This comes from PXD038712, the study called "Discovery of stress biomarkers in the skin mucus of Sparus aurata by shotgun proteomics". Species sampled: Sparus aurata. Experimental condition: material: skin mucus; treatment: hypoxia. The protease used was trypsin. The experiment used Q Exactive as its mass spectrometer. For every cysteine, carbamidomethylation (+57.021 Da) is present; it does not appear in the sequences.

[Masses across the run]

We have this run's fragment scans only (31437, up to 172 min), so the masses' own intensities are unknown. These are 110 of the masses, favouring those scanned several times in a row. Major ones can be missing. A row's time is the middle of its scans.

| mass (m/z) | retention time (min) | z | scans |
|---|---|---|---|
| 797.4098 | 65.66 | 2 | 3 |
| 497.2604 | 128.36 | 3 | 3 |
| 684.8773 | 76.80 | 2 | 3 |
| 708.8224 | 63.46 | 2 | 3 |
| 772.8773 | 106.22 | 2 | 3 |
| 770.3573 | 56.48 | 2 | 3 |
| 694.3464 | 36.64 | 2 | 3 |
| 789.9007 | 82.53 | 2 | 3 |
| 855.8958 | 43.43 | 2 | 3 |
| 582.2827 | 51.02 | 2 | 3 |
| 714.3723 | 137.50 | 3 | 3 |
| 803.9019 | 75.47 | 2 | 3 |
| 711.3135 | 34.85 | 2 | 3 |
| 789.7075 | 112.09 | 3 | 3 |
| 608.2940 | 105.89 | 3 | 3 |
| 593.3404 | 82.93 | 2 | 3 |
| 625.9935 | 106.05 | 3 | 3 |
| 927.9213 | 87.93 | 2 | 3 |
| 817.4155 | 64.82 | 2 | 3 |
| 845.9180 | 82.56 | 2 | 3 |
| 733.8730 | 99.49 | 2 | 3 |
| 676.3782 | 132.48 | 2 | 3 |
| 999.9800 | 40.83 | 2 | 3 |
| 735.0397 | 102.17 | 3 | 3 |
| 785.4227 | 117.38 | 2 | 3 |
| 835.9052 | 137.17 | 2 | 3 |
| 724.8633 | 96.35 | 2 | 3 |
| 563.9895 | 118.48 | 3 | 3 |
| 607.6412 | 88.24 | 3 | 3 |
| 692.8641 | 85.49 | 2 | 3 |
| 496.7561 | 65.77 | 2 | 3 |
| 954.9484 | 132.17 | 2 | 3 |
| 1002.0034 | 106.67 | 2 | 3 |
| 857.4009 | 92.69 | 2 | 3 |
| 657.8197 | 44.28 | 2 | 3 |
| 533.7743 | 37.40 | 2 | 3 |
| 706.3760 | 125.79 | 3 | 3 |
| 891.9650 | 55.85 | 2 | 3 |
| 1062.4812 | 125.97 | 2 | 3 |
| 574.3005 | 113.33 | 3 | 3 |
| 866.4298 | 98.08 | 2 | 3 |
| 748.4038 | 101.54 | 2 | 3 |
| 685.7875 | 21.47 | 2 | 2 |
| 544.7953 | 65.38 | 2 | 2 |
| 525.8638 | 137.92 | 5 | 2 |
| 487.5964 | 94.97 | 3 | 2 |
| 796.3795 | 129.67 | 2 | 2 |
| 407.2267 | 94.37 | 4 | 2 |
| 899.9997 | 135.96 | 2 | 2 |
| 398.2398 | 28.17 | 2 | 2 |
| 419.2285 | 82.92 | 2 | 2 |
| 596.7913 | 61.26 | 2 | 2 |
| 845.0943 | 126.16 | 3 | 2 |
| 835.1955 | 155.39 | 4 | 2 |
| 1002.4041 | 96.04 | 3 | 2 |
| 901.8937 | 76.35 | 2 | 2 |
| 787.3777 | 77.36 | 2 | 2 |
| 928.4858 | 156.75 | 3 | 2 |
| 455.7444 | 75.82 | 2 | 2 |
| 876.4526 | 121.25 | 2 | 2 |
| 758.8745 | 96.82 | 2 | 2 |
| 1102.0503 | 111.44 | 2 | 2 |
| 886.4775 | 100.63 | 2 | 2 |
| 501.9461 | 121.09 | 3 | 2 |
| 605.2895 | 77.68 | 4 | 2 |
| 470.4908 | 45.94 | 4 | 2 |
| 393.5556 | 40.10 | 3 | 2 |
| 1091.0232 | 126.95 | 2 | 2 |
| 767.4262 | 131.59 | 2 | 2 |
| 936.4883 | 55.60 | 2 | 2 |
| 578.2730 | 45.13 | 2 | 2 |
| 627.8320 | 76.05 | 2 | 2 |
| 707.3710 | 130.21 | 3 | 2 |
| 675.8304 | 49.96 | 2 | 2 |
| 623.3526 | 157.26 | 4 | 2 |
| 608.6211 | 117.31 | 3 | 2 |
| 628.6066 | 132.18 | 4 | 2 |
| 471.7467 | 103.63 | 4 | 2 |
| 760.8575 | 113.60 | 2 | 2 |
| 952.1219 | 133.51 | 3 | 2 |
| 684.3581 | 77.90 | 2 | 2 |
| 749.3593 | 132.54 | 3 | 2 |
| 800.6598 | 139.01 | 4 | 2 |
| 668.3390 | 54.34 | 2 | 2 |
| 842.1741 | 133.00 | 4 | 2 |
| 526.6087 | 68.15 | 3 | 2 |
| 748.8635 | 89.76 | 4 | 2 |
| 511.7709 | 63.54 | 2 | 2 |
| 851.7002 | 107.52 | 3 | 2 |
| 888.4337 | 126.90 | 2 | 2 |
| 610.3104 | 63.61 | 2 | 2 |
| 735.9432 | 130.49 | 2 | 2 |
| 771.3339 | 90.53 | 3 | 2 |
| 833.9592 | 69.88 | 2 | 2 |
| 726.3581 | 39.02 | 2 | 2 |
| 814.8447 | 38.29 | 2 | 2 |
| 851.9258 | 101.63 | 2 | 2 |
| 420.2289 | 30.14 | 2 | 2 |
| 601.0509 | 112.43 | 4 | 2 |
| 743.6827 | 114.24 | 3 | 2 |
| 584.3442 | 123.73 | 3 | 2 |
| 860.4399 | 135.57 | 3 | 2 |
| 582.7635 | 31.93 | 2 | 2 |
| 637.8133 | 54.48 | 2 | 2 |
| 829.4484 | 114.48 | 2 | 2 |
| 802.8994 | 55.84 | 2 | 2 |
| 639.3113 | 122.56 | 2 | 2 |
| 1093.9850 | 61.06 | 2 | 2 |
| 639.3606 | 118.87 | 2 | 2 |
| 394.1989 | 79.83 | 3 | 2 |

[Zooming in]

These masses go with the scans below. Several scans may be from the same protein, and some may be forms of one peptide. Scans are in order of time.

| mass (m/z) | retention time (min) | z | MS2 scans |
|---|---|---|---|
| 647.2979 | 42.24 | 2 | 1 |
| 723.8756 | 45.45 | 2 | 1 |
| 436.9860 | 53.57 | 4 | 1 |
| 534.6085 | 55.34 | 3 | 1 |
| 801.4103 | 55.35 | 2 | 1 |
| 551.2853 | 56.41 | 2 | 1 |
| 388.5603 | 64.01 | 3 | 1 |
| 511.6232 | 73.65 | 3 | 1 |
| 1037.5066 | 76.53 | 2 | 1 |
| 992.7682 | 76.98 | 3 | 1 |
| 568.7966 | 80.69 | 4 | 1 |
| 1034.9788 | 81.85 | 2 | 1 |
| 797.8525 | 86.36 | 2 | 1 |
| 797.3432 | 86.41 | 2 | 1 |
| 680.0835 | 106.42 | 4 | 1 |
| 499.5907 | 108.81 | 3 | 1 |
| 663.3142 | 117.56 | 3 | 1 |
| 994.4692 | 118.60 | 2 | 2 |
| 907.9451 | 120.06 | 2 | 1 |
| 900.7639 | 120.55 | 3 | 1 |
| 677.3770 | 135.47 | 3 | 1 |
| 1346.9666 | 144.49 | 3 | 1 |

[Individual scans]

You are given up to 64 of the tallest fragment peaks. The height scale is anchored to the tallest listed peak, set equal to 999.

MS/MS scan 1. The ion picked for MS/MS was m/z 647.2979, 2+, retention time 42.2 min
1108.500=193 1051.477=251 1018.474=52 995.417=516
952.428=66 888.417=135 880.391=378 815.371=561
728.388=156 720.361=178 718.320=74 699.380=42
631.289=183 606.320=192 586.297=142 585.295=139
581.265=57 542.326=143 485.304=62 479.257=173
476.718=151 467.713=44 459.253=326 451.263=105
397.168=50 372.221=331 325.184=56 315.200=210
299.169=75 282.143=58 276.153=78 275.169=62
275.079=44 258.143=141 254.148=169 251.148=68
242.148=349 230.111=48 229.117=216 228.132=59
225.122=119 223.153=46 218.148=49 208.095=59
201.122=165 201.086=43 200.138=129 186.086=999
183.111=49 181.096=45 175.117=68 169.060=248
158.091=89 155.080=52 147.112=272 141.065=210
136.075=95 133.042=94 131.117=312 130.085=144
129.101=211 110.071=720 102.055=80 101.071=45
Proposed peptide: ANLDCNFSGPAK, probability 0.99
Fragment annotation: 129.101 -> y1-H2O, 130.085 -> y1-NH3, 133.042 -> immonium C(cam), 147.112 -> y1, 155.080 -> internal GP, 158.091 -> a2, 169.060 -> b2-NH3, 186.086 -> b2, 200.138 -> y2-H2O, 201.122 -> y2-NH3, 218.148 -> y2, 228.132 -> internal NL, 275.079 -> internal CN, 282.143 -> b3-NH3, 299.169 -> b3, 315.200 -> y3, 372.221 -> y4, 397.168 -> b4-NH3, 459.253 -> y5, 606.320 -> y6, 720.361 -> y7, 880.391 -> y8, 995.417 -> y9, 1108.500 -> y10
Looks chimeric with: DLLHPSPEEEK/2 at m/z 647.32, with 229.117 -> b2, 276.153 -> y2, 479.257 -> b4, 631.289 -> y5, 718.320 -> y6, 815.371 -> y7, 952.428 -> y8, 1018.474 -> b9

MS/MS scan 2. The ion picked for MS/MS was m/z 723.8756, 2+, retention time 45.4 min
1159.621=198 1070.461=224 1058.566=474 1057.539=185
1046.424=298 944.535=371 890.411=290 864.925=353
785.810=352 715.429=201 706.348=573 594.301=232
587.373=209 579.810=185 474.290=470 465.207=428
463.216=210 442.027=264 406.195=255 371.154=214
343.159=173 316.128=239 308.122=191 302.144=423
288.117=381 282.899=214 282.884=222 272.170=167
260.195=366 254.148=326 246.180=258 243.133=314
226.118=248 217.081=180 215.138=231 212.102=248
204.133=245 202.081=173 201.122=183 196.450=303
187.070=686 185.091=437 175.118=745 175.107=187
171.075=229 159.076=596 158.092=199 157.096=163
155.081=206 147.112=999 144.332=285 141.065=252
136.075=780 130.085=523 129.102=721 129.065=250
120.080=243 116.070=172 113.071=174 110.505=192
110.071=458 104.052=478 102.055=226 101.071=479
Proposed peptide: GETTNTQQIDVIK, probability 0.99
Fragment annotation: 101.071 -> immonium Q, 102.055 -> immonium E, 129.102 -> y1-H2O, 130.085 -> y1-NH3, 147.112 -> y1, 159.076 -> a2, 187.070 -> b2, 260.195 -> y2, 288.117 -> b3, 371.154 -> b4-H2O, 474.290 -> y4, 587.373 -> y5, 715.429 -> y6, 944.535 -> y8, 1070.461 -> b10-H2O, 1159.621 -> y10

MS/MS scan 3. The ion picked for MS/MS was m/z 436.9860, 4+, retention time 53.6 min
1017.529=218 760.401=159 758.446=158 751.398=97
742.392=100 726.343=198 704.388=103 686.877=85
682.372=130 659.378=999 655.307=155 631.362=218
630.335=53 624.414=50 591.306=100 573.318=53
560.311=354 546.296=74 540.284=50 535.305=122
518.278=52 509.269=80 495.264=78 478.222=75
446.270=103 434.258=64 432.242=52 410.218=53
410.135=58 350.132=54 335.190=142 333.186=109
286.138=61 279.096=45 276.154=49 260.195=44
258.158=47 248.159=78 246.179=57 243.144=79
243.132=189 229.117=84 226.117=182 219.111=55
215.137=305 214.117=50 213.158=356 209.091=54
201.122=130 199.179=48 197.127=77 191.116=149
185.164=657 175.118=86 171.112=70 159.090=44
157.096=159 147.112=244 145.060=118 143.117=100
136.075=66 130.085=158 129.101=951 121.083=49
Proposed peptide: SGVELNKPTHFTVSTK, probability 0.99
Fragment annotation: 129.101 -> y1-H2O, 130.085 -> y1-NH3, 145.060 -> b2, 147.112 -> y1, 226.117 -> b3-H2O, 248.159 -> y2, 286.138 -> internal GVE, 335.190 -> y3, 410.218 -> y7++, 434.258 -> y4, 509.269 -> y9++, 518.278 -> y5-NH3, 535.305 -> y5, 573.318 -> y10++, 630.335 -> y11++, 682.372 -> y6, 686.877 -> y12++, 742.392 -> y13-H2O++, 751.398 -> y13++, 1017.529 -> y9

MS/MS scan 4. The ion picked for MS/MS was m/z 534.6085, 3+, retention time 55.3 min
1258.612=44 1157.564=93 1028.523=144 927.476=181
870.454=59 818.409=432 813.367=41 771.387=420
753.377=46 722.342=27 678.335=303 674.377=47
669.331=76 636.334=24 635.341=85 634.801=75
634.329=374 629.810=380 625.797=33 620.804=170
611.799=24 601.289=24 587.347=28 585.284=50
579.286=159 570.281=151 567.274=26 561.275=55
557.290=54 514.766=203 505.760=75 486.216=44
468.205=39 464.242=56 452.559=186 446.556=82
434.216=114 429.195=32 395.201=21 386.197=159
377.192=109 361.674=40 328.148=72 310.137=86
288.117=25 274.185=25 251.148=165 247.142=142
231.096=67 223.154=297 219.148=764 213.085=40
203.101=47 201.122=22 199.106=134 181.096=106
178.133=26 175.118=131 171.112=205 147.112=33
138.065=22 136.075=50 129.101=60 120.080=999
Proposed peptide: FVPTETGVHTVCVR, probability 0.99
Fragment annotation: 120.080 -> immonium F, 171.112 -> internal PT-CO, 175.118 -> y1, 181.096 -> internal PT-H2O, 199.106 -> internal PT, 201.122 -> internal TV, 203.101 -> internal TE-CO, 213.085 -> internal TE-H2O, 219.148 -> a2, 231.096 -> internal TE, 247.142 -> b2, 274.185 -> y2, 288.117 -> internal ETG, 310.137 -> internal PTE-H2O, 328.148 -> internal PTE, 377.192 -> y6-H2O++, 386.197 -> y6++, 395.201 -> internal TGVH, 429.195 -> internal PTET, 434.216 -> y3, 452.559 -> y12+++, 464.242 -> y8++, 486.216 -> internal PTETG, 505.760 -> y9-H2O++, 514.766 -> y9++, 570.281 -> y10-H2O++, 579.286 -> y10++, 585.284 -> internal PTETGV, 620.804 -> y11-H2O++, 629.810 -> y11++, 634.329 -> y5, 669.331 -> y12-H2O++, 678.335 -> y12++, 753.377 -> y6-H2O, 771.387 -> y6, 870.454 -> y7, 927.476 -> y8, 1028.523 -> y9, 1157.564 -> y10, 1258.612 -> y11

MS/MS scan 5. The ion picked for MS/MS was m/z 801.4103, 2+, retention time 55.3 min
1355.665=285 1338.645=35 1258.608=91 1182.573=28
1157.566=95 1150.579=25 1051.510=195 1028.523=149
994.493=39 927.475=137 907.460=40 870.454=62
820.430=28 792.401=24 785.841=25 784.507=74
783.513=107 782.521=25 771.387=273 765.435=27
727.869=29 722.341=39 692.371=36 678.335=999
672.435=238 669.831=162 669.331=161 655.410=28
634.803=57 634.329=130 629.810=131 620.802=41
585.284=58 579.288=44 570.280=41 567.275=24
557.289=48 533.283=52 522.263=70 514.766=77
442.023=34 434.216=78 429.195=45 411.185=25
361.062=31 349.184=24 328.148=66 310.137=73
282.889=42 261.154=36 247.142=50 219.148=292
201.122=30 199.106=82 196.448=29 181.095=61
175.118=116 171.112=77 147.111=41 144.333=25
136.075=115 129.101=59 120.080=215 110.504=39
The same neutral mass as scan 4, in a different charge state and at about the same time. Recurring here: that scan's y8, y9, y9++, y10, y10++, y11, y11++ and y12++.
Proposed peptide: FVPTETGVHTVCVR, probability 0.99
Fragment annotation: 120.080 -> immonium F, 171.112 -> internal PT-CO, 175.118 -> y1, 181.095 -> internal PT-H2O, 199.106 -> internal PT, 201.122 -> internal TV, 219.148 -> a2, 247.142 -> b2, 310.137 -> internal PTE-H2O, 328.148 -> internal PTE, 429.195 -> internal PTET, 434.216 -> y3, 514.766 -> y9++, 533.283 -> y4, 570.280 -> y10-H2O++, 579.288 -> y10++, 585.284 -> internal PTETGV, 620.802 -> y11-H2O++, 629.810 -> y11++, 634.329 -> y5, 669.331 -> y12-H2O++, 669.831 -> y12-H2O++ isotope, 678.335 -> y12++, 727.869 -> y13++, 771.387 -> y6, 792.401 -> p-H2O++, 870.454 -> y7, 927.475 -> y8, 1028.523 -> y9, 1051.510 -> b10-H2O, 1150.579 -> b11-H2O, 1157.566 -> y10, 1258.608 -> y11, 1338.645 -> y12-NH3, 1355.665 -> y12

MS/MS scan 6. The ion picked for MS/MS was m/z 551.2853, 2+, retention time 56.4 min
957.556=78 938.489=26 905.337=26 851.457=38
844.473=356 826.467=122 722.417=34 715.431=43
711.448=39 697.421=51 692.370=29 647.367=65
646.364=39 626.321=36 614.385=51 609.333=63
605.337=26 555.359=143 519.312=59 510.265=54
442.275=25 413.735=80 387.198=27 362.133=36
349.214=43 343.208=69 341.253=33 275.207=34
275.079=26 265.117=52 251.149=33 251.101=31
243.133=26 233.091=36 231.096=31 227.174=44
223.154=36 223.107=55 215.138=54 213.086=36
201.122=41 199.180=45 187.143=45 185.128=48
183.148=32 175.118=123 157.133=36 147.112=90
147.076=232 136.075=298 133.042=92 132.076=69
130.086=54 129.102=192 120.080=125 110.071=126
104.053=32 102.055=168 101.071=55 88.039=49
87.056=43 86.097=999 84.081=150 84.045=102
Proposed peptide: YSELVTAYR, probability 0.90
Fragment annotation: 84.045 -> immonium E-H2O, 86.097 -> immonium L/I, 102.055 -> immonium E, 136.075 -> immonium Y, 175.118 -> y1, 223.107 -> a2, 233.091 -> b2-H2O, 251.101 -> b2, 362.133 -> b3-H2O, 510.265 -> y4, 609.333 -> y5, 722.417 -> y6, 851.457 -> y7, 938.489 -> y8
Looks chimeric with: EM[Oxidation]MSYVPAR/2 at m/z 550.25, with 343.208 -> y3, 442.275 -> y4, 605.337 -> y5, 692.370 -> y6

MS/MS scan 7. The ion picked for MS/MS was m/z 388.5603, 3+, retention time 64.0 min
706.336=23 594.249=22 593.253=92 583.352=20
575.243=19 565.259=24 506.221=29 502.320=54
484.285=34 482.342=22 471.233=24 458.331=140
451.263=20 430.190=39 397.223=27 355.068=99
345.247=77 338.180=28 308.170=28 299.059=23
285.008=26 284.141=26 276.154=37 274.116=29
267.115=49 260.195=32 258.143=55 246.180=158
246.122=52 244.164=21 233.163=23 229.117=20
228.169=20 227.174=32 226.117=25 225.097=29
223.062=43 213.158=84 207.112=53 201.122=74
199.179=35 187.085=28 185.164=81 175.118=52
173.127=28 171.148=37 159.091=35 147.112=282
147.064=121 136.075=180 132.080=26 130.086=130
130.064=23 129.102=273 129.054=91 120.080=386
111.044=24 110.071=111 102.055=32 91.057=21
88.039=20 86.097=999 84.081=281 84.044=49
Proposed peptide: DKGEYILVVK, probability 0.99
Fragment annotation: 84.044 -> immonium E-H2O, 84.081 -> immonium K-NH3, 86.097 -> immonium L/I, 88.039 -> a1, 102.055 -> immonium E, 129.102 -> y1-H2O, 130.086 -> y1-NH3, 136.075 -> immonium Y, 147.112 -> y1, 173.127 -> y3++, 185.164 -> internal LV-CO, 199.179 -> internal IL-CO, 213.158 -> internal LV, 226.117 -> b2-H2O, 227.174 -> internal IL, 228.169 -> y2-H2O, 246.180 -> y2, 345.247 -> y3, 430.190 -> b4, 458.331 -> y4, 565.259 -> a5, 575.243 -> b5-H2O, 593.253 -> b5, 706.336 -> b6

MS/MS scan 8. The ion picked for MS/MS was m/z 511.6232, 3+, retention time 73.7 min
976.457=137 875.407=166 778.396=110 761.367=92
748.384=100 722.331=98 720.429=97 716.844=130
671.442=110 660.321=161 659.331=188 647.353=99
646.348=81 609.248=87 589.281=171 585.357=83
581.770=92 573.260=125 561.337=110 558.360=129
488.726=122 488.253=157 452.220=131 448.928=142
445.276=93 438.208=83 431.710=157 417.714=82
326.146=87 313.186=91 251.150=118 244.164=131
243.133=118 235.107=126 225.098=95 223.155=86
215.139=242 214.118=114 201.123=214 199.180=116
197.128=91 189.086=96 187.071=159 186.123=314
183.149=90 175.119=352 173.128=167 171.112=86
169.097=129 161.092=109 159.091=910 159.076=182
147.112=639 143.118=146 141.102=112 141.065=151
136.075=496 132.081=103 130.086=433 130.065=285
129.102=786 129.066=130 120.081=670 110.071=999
Proposed peptide: TSHLSQAHLLAGAVK, probability 0.90
Fragment annotation: 110.071 -> immonium H, 129.102 -> y1-H2O, 130.086 -> y1-NH3, 147.112 -> y1, 161.092 -> a2, 189.086 -> b2, 313.186 -> internal LAGA, 326.146 -> b3, 431.710 -> b8++, 445.276 -> y5, 448.928 -> y13+++, 488.253 -> b9++, 558.360 -> y6, 671.442 -> y7

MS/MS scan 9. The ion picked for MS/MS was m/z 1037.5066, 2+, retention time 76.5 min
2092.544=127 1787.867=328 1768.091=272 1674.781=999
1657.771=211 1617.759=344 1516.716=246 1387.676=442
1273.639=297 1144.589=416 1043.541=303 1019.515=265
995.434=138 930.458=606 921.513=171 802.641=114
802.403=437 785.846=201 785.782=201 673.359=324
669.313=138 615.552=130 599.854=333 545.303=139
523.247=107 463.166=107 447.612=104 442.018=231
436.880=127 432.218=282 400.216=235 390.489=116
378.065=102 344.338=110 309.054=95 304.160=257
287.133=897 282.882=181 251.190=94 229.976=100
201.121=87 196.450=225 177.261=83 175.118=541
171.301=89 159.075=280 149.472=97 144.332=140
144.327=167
Proposed peptide: SAQLGTENETLQEQLQER, probability 0.99
Fragment annotation: 159.075 -> b2, 175.118 -> y1, 287.133 -> b3, 304.160 -> y2, 400.216 -> b4, 432.218 -> y3, 545.303 -> y4, 669.313 -> b7-H2O, 673.359 -> y5, 802.403 -> y6, 930.458 -> y7, 1043.541 -> y8, 1144.589 -> y9, 1273.639 -> y10, 1387.676 -> y11, 1516.716 -> y12, 1617.759 -> y13, 1657.771 -> y14-NH3, 1674.781 -> y14, 1787.867 -> y15

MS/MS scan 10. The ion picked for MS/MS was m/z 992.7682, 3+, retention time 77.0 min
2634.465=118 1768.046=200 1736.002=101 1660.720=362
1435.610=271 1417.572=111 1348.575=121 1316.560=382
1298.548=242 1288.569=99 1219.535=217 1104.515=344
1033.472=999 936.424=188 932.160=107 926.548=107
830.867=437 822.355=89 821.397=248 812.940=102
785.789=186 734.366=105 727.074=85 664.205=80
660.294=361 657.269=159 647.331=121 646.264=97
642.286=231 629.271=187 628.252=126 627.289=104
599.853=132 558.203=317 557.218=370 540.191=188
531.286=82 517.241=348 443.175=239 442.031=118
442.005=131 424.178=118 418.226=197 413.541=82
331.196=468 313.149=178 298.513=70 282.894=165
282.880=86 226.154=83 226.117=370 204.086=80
Proposed peptide: GFSDGPVPTEDDVPQSEDAPDSSTQSPSK, probability 0.90
Fragment annotation: 226.117 -> internal PQ, 313.149 -> internal PQS, 331.196 -> y3, 418.226 -> y4, 443.175 -> internal PTED, 517.241 -> y10++, 557.218 -> internal PQSED, 558.203 -> internal PTEDD, 628.252 -> internal PQSEDA, 642.286 -> b7-H2O, 647.331 -> y6, 657.269 -> internal PTEDDV, 660.294 -> b7, 734.366 -> y7, 821.397 -> y8, 822.355 -> y16-NH3++, 830.867 -> y16++, 936.424 -> y9, 1033.472 -> y10, 1104.515 -> y11, 1219.535 -> y12, 1288.569 -> a13, 1298.548 -> b13-H2O, 1316.560 -> b13, 1348.575 -> y13, 1435.610 -> y14, 1660.720 -> y16

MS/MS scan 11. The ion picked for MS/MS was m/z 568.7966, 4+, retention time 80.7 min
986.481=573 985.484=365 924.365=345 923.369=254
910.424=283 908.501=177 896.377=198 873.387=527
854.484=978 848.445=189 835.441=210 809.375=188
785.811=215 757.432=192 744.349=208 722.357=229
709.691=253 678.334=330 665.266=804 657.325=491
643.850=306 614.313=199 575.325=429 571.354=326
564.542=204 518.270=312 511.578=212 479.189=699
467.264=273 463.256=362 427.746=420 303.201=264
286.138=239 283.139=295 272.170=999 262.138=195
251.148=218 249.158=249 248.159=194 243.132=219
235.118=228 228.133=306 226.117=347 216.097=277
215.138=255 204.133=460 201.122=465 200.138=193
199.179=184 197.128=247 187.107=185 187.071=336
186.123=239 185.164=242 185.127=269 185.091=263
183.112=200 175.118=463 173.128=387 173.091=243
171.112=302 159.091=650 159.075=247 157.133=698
Proposed peptide: LDRETEELHHDRVPLEVGK, probability 0.90
Fragment annotation: 186.123 -> y2-H2O, 187.107 -> y2-NH3, 201.122 -> a2, 204.133 -> y2, 286.138 -> internal EVG, 303.201 -> y3, 467.264 -> y12+++, 564.542 -> p-NH3++++, 575.325 -> y10++, 614.313 -> b15+++, 643.850 -> y11++, 657.325 -> b16+++, 744.349 -> b6, 873.387 -> b7, 985.484 -> b16++, 986.481 -> b8

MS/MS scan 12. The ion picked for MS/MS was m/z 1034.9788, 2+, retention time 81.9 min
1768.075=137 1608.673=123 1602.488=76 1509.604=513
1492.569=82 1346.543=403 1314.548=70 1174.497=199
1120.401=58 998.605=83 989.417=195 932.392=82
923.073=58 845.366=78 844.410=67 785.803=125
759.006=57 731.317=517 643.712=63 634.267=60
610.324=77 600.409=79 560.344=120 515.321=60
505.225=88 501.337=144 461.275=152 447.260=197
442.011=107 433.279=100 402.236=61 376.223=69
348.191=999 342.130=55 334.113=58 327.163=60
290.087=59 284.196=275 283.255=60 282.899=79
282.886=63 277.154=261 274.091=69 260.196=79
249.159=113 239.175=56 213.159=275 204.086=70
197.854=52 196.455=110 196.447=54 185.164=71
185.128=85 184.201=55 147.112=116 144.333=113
Proposed peptide: LYALVYGDGQGSNPEDNEK, probability 0.99
Fragment annotation: 147.112 -> y1, 185.128 -> internal AL, 185.164 -> internal LV-CO, 213.159 -> internal LV, 249.159 -> a2, 277.154 -> b2, 284.196 -> internal ALV, 342.130 -> internal PED, 348.191 -> b3, 376.223 -> internal LVY, 433.279 -> a4, 447.260 -> internal YALV, 461.275 -> b4, 505.225 -> y4, 560.344 -> b5, 634.267 -> y5, 731.317 -> y6, 845.366 -> y7, 932.392 -> y8, 989.417 -> y9, 1174.497 -> y11, 1346.543 -> y13, 1492.569 -> y14-NH3, 1509.604 -> y14, 1608.673 -> y15

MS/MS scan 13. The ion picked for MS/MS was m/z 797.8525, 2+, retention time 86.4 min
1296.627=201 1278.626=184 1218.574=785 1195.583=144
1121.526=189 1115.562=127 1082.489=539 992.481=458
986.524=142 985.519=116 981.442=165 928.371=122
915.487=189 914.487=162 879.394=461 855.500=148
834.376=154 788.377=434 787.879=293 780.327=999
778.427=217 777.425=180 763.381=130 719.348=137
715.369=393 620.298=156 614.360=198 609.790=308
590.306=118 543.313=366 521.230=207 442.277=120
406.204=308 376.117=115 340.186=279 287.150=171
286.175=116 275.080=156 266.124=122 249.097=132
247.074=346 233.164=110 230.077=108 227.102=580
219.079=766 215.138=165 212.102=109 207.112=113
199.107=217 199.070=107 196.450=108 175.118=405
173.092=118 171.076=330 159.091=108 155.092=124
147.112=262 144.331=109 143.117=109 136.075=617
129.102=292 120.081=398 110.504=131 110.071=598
Proposed peptide: DMEPELVCVDSSGR as its M+1 isotope, probability 0.99
Fragment annotation: 175.118 -> y1, 219.079 -> a2, 247.074 -> b2, 340.186 -> internal PEL, 376.117 -> b3, 406.204 -> y4, 521.230 -> y5, 609.790 -> y11++, 620.298 -> y6, 780.327 -> y7, 879.394 -> y8, 992.481 -> y9, 1121.526 -> y10, 1218.574 -> y11

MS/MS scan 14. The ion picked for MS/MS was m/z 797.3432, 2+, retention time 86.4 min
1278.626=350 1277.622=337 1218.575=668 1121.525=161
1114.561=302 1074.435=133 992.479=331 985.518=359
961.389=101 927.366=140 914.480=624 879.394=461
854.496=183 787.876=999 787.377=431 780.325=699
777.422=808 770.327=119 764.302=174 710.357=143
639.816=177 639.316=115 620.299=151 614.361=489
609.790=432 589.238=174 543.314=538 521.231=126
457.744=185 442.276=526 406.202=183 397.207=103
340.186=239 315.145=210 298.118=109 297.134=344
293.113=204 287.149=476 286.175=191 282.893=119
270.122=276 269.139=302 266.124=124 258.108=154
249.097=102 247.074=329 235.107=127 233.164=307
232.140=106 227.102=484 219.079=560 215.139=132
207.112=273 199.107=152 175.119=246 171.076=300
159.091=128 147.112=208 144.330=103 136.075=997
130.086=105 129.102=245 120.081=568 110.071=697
Proposed peptide: DMEPELVCVDSSGR, probability 0.90
Fragment annotation: 175.119 -> y1, 219.079 -> a2, 232.140 -> y2, 247.074 -> b2, 340.186 -> internal PEL, 406.202 -> y4, 521.231 -> y5, 609.790 -> y11++, 620.299 -> y6, 780.325 -> y7, 879.394 -> y8, 992.479 -> y9, 1121.525 -> y10, 1218.575 -> y11
Looks chimeric with: QWYEAHYATPLGR/2 at m/z 796.39, with 315.145 -> b2, 442.276 -> y4, 614.361 -> y6, 777.422 -> y7, 914.480 -> y8, 985.518 -> y9, 1114.561 -> y10, 1277.622 -> y11

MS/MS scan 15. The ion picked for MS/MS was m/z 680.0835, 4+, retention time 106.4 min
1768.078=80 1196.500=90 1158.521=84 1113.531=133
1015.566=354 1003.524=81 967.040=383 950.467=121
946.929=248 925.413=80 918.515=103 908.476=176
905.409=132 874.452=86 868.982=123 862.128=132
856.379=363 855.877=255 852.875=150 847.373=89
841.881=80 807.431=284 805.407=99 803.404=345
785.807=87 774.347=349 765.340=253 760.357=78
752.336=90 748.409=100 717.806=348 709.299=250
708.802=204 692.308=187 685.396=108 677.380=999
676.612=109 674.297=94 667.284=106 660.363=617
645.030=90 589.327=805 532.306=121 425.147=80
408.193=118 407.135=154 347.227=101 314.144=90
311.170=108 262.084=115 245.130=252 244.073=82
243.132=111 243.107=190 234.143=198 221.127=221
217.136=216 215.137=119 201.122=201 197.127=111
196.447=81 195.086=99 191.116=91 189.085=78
Proposed peptide: CTYKPTMEGQHTIYVTFAGGQISK, probability 0.99
Fragment annotation: 197.127 -> internal TI-H2O, 201.122 -> internal VT, 215.137 -> internal TI, 234.143 -> y2, 243.107 -> internal GGQ, 244.073 -> b2-H2O, 262.084 -> b2, 314.144 -> internal AGGQ, 347.227 -> y3, 407.135 -> b3-H2O, 425.147 -> b3, 532.306 -> y5, 589.327 -> y6, 660.363 -> y7, 667.284 -> b11++, 708.802 -> b12-H2O++, 709.299 -> b12-NH3++, 717.806 -> b12++, 765.340 -> b13-H2O++, 774.347 -> b13++, 807.431 -> y8, 847.373 -> b14-NH3++, 855.877 -> b14++, 856.379 -> b14++ isotope, 905.409 -> b15++, 908.476 -> y9, 946.929 -> b16-H2O++, 1196.500 -> b10

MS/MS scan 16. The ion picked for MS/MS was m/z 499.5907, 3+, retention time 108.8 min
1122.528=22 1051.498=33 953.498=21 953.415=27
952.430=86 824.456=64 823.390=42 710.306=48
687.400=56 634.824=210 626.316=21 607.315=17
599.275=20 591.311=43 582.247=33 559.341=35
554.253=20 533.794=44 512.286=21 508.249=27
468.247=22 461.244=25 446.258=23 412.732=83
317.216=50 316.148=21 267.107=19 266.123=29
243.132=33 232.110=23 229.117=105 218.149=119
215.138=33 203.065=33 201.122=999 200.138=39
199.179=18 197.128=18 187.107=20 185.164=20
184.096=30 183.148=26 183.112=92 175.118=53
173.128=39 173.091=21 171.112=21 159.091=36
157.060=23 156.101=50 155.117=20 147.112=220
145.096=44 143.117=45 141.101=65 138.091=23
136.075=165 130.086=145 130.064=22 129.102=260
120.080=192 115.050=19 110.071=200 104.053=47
Proposed peptide: DLSDLEHQLEVAK, probability 0.99
Fragment annotation: 110.071 -> immonium H, 129.102 -> y1-H2O, 130.086 -> y1-NH3, 143.117 -> internal VA-CO, 147.112 -> y1, 171.112 -> internal VA, 200.138 -> y2-H2O, 201.122 -> a2, 203.065 -> internal SD, 215.138 -> internal LE-CO, 218.149 -> y2, 229.117 -> b2, 243.132 -> internal LE, 266.123 -> internal HQ, 267.107 -> internal EH, 316.148 -> b3, 317.216 -> y3, 412.732 -> y7++, 446.258 -> y4, 461.244 -> y12+++, 468.247 -> y8-H2O++, 508.249 -> internal LEHQ, 533.794 -> y9++, 559.341 -> y5, 591.311 -> y10++, 626.316 -> y11-NH3++, 634.824 -> y11++, 687.400 -> y6, 824.456 -> y7, 953.498 -> y8, 1051.498 -> b9

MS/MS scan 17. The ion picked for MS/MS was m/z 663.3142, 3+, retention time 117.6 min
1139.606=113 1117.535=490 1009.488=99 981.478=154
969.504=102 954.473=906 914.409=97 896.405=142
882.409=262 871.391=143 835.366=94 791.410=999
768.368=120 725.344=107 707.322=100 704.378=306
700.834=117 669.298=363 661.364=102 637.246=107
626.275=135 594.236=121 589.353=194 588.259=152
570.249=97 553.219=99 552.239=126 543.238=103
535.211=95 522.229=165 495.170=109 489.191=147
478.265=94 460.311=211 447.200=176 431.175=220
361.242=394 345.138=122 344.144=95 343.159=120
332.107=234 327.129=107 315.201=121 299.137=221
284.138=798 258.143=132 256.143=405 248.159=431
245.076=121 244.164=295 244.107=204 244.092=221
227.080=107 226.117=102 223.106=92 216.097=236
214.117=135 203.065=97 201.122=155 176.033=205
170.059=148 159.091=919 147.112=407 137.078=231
Proposed peptide: GSTNEVPWYYSDEVLTK, probability 0.99
Fragment annotation: 147.112 -> y1, 159.091 -> immonium W, 203.065 -> internal SD, 216.097 -> internal TN, 244.092 -> internal NE, 245.076 -> internal DE, 248.159 -> y2, 256.143 -> internal PW-CO, 284.138 -> internal PW, 299.137 -> internal YY-CO, 327.129 -> internal YY, 332.107 -> internal SDE, 343.159 -> internal NEV, 344.144 -> internal DEV, 345.138 -> internal TNE, 361.242 -> y3, 431.175 -> internal SDEV, 447.200 -> internal PWY, 460.311 -> y4, 489.191 -> b5, 495.170 -> internal YSDE, 570.249 -> b6-H2O, 588.259 -> b6, 589.353 -> y5, 700.834 -> y11++, 704.378 -> y6, 791.410 -> y7, 871.391 -> b8, 954.473 -> y8, 1117.535 -> y9

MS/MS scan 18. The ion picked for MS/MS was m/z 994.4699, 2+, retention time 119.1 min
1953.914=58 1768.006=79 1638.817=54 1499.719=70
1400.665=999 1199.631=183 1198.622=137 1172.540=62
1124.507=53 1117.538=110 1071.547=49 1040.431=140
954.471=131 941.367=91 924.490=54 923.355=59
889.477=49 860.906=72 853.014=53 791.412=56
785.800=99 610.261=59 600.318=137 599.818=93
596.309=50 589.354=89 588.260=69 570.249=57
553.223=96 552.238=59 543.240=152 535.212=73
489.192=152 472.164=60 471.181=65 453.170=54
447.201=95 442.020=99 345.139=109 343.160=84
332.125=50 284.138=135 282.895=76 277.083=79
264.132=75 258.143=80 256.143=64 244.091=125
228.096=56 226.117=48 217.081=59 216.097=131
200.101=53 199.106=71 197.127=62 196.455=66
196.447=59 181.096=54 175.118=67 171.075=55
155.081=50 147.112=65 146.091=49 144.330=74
Same neutral mass as scan 17, in a different charge state. The peaks in common include that scan's b5, b6, y1, y5, y7, y8 and y9.
Proposed peptide: GSTNEVPWYYSDEVLTK, probability 0.90
Fragment annotation: 147.112 -> y1, 228.096 -> b3-H2O, 343.160 -> internal NEV, 345.139 -> internal TNE, 447.201 -> internal PWY, 471.181 -> b5-H2O, 472.164 -> b5-NH3, 489.192 -> b5, 570.249 -> b6-H2O, 588.260 -> b6, 589.354 -> y5, 610.261 -> internal PWYY, 791.412 -> y7, 954.471 -> y8, 1117.538 -> y9, 1400.665 -> y11

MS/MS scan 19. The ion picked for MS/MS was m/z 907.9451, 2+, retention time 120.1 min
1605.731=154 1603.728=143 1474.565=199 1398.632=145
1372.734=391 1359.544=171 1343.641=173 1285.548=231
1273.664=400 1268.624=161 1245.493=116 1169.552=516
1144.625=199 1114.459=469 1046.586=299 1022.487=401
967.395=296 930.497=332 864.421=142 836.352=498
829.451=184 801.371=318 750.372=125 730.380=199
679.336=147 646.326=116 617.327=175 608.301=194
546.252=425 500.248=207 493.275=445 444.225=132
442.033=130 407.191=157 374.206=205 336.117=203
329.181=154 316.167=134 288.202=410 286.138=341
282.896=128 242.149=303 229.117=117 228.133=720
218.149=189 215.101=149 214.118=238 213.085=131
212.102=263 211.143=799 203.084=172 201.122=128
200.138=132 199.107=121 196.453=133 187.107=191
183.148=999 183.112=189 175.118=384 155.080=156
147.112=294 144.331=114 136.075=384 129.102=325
Proposed peptide: unknown

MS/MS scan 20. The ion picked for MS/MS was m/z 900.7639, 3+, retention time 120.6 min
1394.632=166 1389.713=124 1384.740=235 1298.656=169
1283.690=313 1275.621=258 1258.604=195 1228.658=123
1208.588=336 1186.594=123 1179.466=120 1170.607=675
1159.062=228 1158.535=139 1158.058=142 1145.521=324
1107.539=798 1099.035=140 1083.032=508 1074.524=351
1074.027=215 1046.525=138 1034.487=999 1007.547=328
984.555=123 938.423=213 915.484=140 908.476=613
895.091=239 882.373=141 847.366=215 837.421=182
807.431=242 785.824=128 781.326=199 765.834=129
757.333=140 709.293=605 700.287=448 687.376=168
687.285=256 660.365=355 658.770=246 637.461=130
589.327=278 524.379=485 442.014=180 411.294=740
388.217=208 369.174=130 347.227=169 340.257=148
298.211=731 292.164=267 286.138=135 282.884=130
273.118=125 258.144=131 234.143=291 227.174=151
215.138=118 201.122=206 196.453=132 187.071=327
Against scan 15, the neutral mass is about 17.04 Da lighter. The peaks in common include that scan's y2, y3, y6, y7, y8 and y9. Moved by the same mass, divided by the ion's charge: that scan's b10 to 1179.466, b11++ to 658.770, b12++ to 709.293, b13++ to 765.834, b14++ to 847.366.
Proposed peptide: CTYKPTMEGQ[Ammonia-loss]HTIYVTFAGGQISK, probability 0.70
Fragment annotation: 234.143 -> y2, 258.144 -> y5-NH3++, 347.227 -> y3, 589.327 -> y6, 658.770 -> b11++, 660.365 -> y7, 700.287 -> b12-H2O++, 709.293 -> b12++, 765.834 -> b13++, 807.431 -> y8, 847.366 -> b14++, 882.373 -> b7, 895.091 -> p-NH3+++, 908.476 -> y9, 938.423 -> b16-H2O++, 1007.547 -> y10, 1074.524 -> y20++, 1170.607 -> y11, 1179.466 -> b10, 1283.690 -> y12, 1384.740 -> y13

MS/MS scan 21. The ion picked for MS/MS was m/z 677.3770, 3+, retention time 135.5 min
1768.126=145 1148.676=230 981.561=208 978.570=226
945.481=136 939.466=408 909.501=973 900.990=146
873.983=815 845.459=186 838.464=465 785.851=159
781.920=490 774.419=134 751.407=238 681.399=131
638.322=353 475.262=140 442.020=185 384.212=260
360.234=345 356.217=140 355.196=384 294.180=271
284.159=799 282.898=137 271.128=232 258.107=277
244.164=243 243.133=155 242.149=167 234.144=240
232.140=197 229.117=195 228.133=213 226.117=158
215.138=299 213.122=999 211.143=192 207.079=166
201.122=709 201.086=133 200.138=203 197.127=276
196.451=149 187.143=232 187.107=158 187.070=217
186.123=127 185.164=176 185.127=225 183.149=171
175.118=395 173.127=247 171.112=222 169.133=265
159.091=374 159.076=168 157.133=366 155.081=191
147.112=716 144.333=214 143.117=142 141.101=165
Proposed peptide: [Acetyl]-AVAALGRPVTLGMLYDGRK, probability 0.99
Fragment annotation: 143.117 -> internal VA-CO, 147.112 -> y1, 169.133 -> internal PV-CO, 171.112 -> internal VA, 173.127 -> internal VT-CO, 185.127 -> a2, 187.143 -> internal TL-CO, 197.127 -> internal PV, 201.122 -> internal VT, 213.122 -> b2, 215.138 -> internal TL, 242.149 -> internal VAA, 284.159 -> b3, 355.196 -> b4, 360.234 -> y3, 475.262 -> y4, 638.322 -> y5, 681.399 -> b7, 751.407 -> y6, 781.920 -> y14++, 838.464 -> y15++, 873.983 -> y16++, 900.990 -> y17-NH3++, 909.501 -> y17++, 939.466 -> y8, 978.570 -> b10, 1148.676 -> b12

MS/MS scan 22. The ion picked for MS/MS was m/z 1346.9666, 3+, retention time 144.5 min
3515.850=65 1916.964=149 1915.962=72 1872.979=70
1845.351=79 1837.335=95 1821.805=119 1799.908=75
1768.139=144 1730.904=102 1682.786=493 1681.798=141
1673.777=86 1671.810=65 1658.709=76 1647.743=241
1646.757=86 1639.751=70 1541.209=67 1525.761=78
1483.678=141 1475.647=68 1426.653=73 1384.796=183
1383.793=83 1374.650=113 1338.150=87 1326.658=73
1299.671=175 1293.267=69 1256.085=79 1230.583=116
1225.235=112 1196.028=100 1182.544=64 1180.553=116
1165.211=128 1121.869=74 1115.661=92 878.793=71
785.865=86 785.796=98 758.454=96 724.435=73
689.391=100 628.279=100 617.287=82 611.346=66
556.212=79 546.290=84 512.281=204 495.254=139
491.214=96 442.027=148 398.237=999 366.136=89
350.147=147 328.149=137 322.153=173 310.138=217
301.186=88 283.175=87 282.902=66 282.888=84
Proposed peptide: YWPTEPGEYAVHVLCNNEDIQHSPFMAEIVNPPGK, probability 0.60
Fragment annotation: 283.175 -> y3-H2O, 301.186 -> y3, 310.138 -> internal PTE-H2O, 322.153 -> a2, 328.149 -> internal PTE, 350.147 -> b2, 398.237 -> y4, 495.254 -> y5-NH3, 512.281 -> y5, 611.346 -> y6, 617.287 -> internal PGEYAV, 724.435 -> y7, 1230.583 -> y33+++, 1299.671 -> y12, 1483.678 -> b25-H2O++, 1681.798 -> y30++, 1845.351 -> y33++

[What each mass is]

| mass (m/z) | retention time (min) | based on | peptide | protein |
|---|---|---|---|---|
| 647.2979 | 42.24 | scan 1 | ANLDCNFSGPAK | flna |
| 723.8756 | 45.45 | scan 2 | GETTNTQQIDVIK | a variant or close relative of B30.2/SPRY domain-containing protein (A0A671Y2X0) |
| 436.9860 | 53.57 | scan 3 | SGVELNKPTHFTVSTK | flna |
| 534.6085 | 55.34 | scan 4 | FVPTETGVHTVCVR | flna |
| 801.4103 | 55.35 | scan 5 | FVPTETGVHTVCVR | flna |
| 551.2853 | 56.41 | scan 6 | YSELVTAYR | GOLGA4 |
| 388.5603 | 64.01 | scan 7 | DKGEYILVVK | flna |
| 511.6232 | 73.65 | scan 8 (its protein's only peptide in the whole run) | TSHLSQAHLLAGAVK | PSME3IP1 (rests on one peptide) |
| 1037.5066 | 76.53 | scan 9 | SAQLGTENETLQEQLQER | GOLGA4 |
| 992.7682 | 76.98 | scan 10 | GFSDGPVPTEDDVPQSEDAPDSSTQSPSK | GOLGA4 |
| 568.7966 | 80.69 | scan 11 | LDRETEELHHDRVPLEVGK | EDF1 |
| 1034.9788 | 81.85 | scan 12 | LYALVYGDGQGSNPEDNEK | TTC27 |
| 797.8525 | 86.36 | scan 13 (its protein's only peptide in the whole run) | DMEPELVCVDSSGR as its M+1 isotope | TGFBI (rests on one peptide) |
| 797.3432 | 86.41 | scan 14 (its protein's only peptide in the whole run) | DMEPELVCVDSSGR | TGFBI (rests on one peptide) |
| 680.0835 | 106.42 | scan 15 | CTYKPTMEGQHTIYVTFAGGQISK | flna |
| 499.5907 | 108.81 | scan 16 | DLSDLEHQLEVAK | GOLGA4 |
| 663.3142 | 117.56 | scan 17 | GSTNEVPWYYSDEVLTK | a variant or close relative of B30.2/SPRY domain-containing protein (A0A671Y2X0) |
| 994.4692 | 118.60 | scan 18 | GSTNEVPWYYSDEVLTK | a variant or close relative of B30.2/SPRY domain-containing protein (A0A671Y2X0) |
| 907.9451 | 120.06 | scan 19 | unassigned | - |
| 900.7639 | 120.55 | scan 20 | CTYKPTMEGQ[Ammonia-loss]HTIYVTFAGGQISK (uncertain) | flna, if the peptide is right |
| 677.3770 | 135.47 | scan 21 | [Acetyl]-AVAALGRPVTLGMLYDGRK | a variant or close relative of B30.2/SPRY domain-containing protein (A0A671Y2X0) |
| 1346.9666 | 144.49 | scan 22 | YWPTEPGEYAVHVLCNNEDIQHSPFMAEIVNPPGK (uncertain) | flna, if the peptide is right |

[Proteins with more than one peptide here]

- Scans 1, 3, 4, 5, 7 and 15: 5 peptides of Filamin A (flna, A0A671TL89). These scans cover residues 444-467, 887-902, 907-918, 2119-2132 and 2537-2546 of its 2561 residues. Scans 20 and 22 may belong here too.
- Scans 2, 17, 18 and 21: 3 peptides of B30.2/SPRY domain-containing protein (LOC115570627, A0A671Y2X0) or of its close relatives.
- Scans 6, 9, 10 and 16: 4 peptides of Golgin A4 (GOLGA4, A0A671YR02). These scans cover residues 216-224, 296-324, 373-390 and 875-887 of its 2044 residues.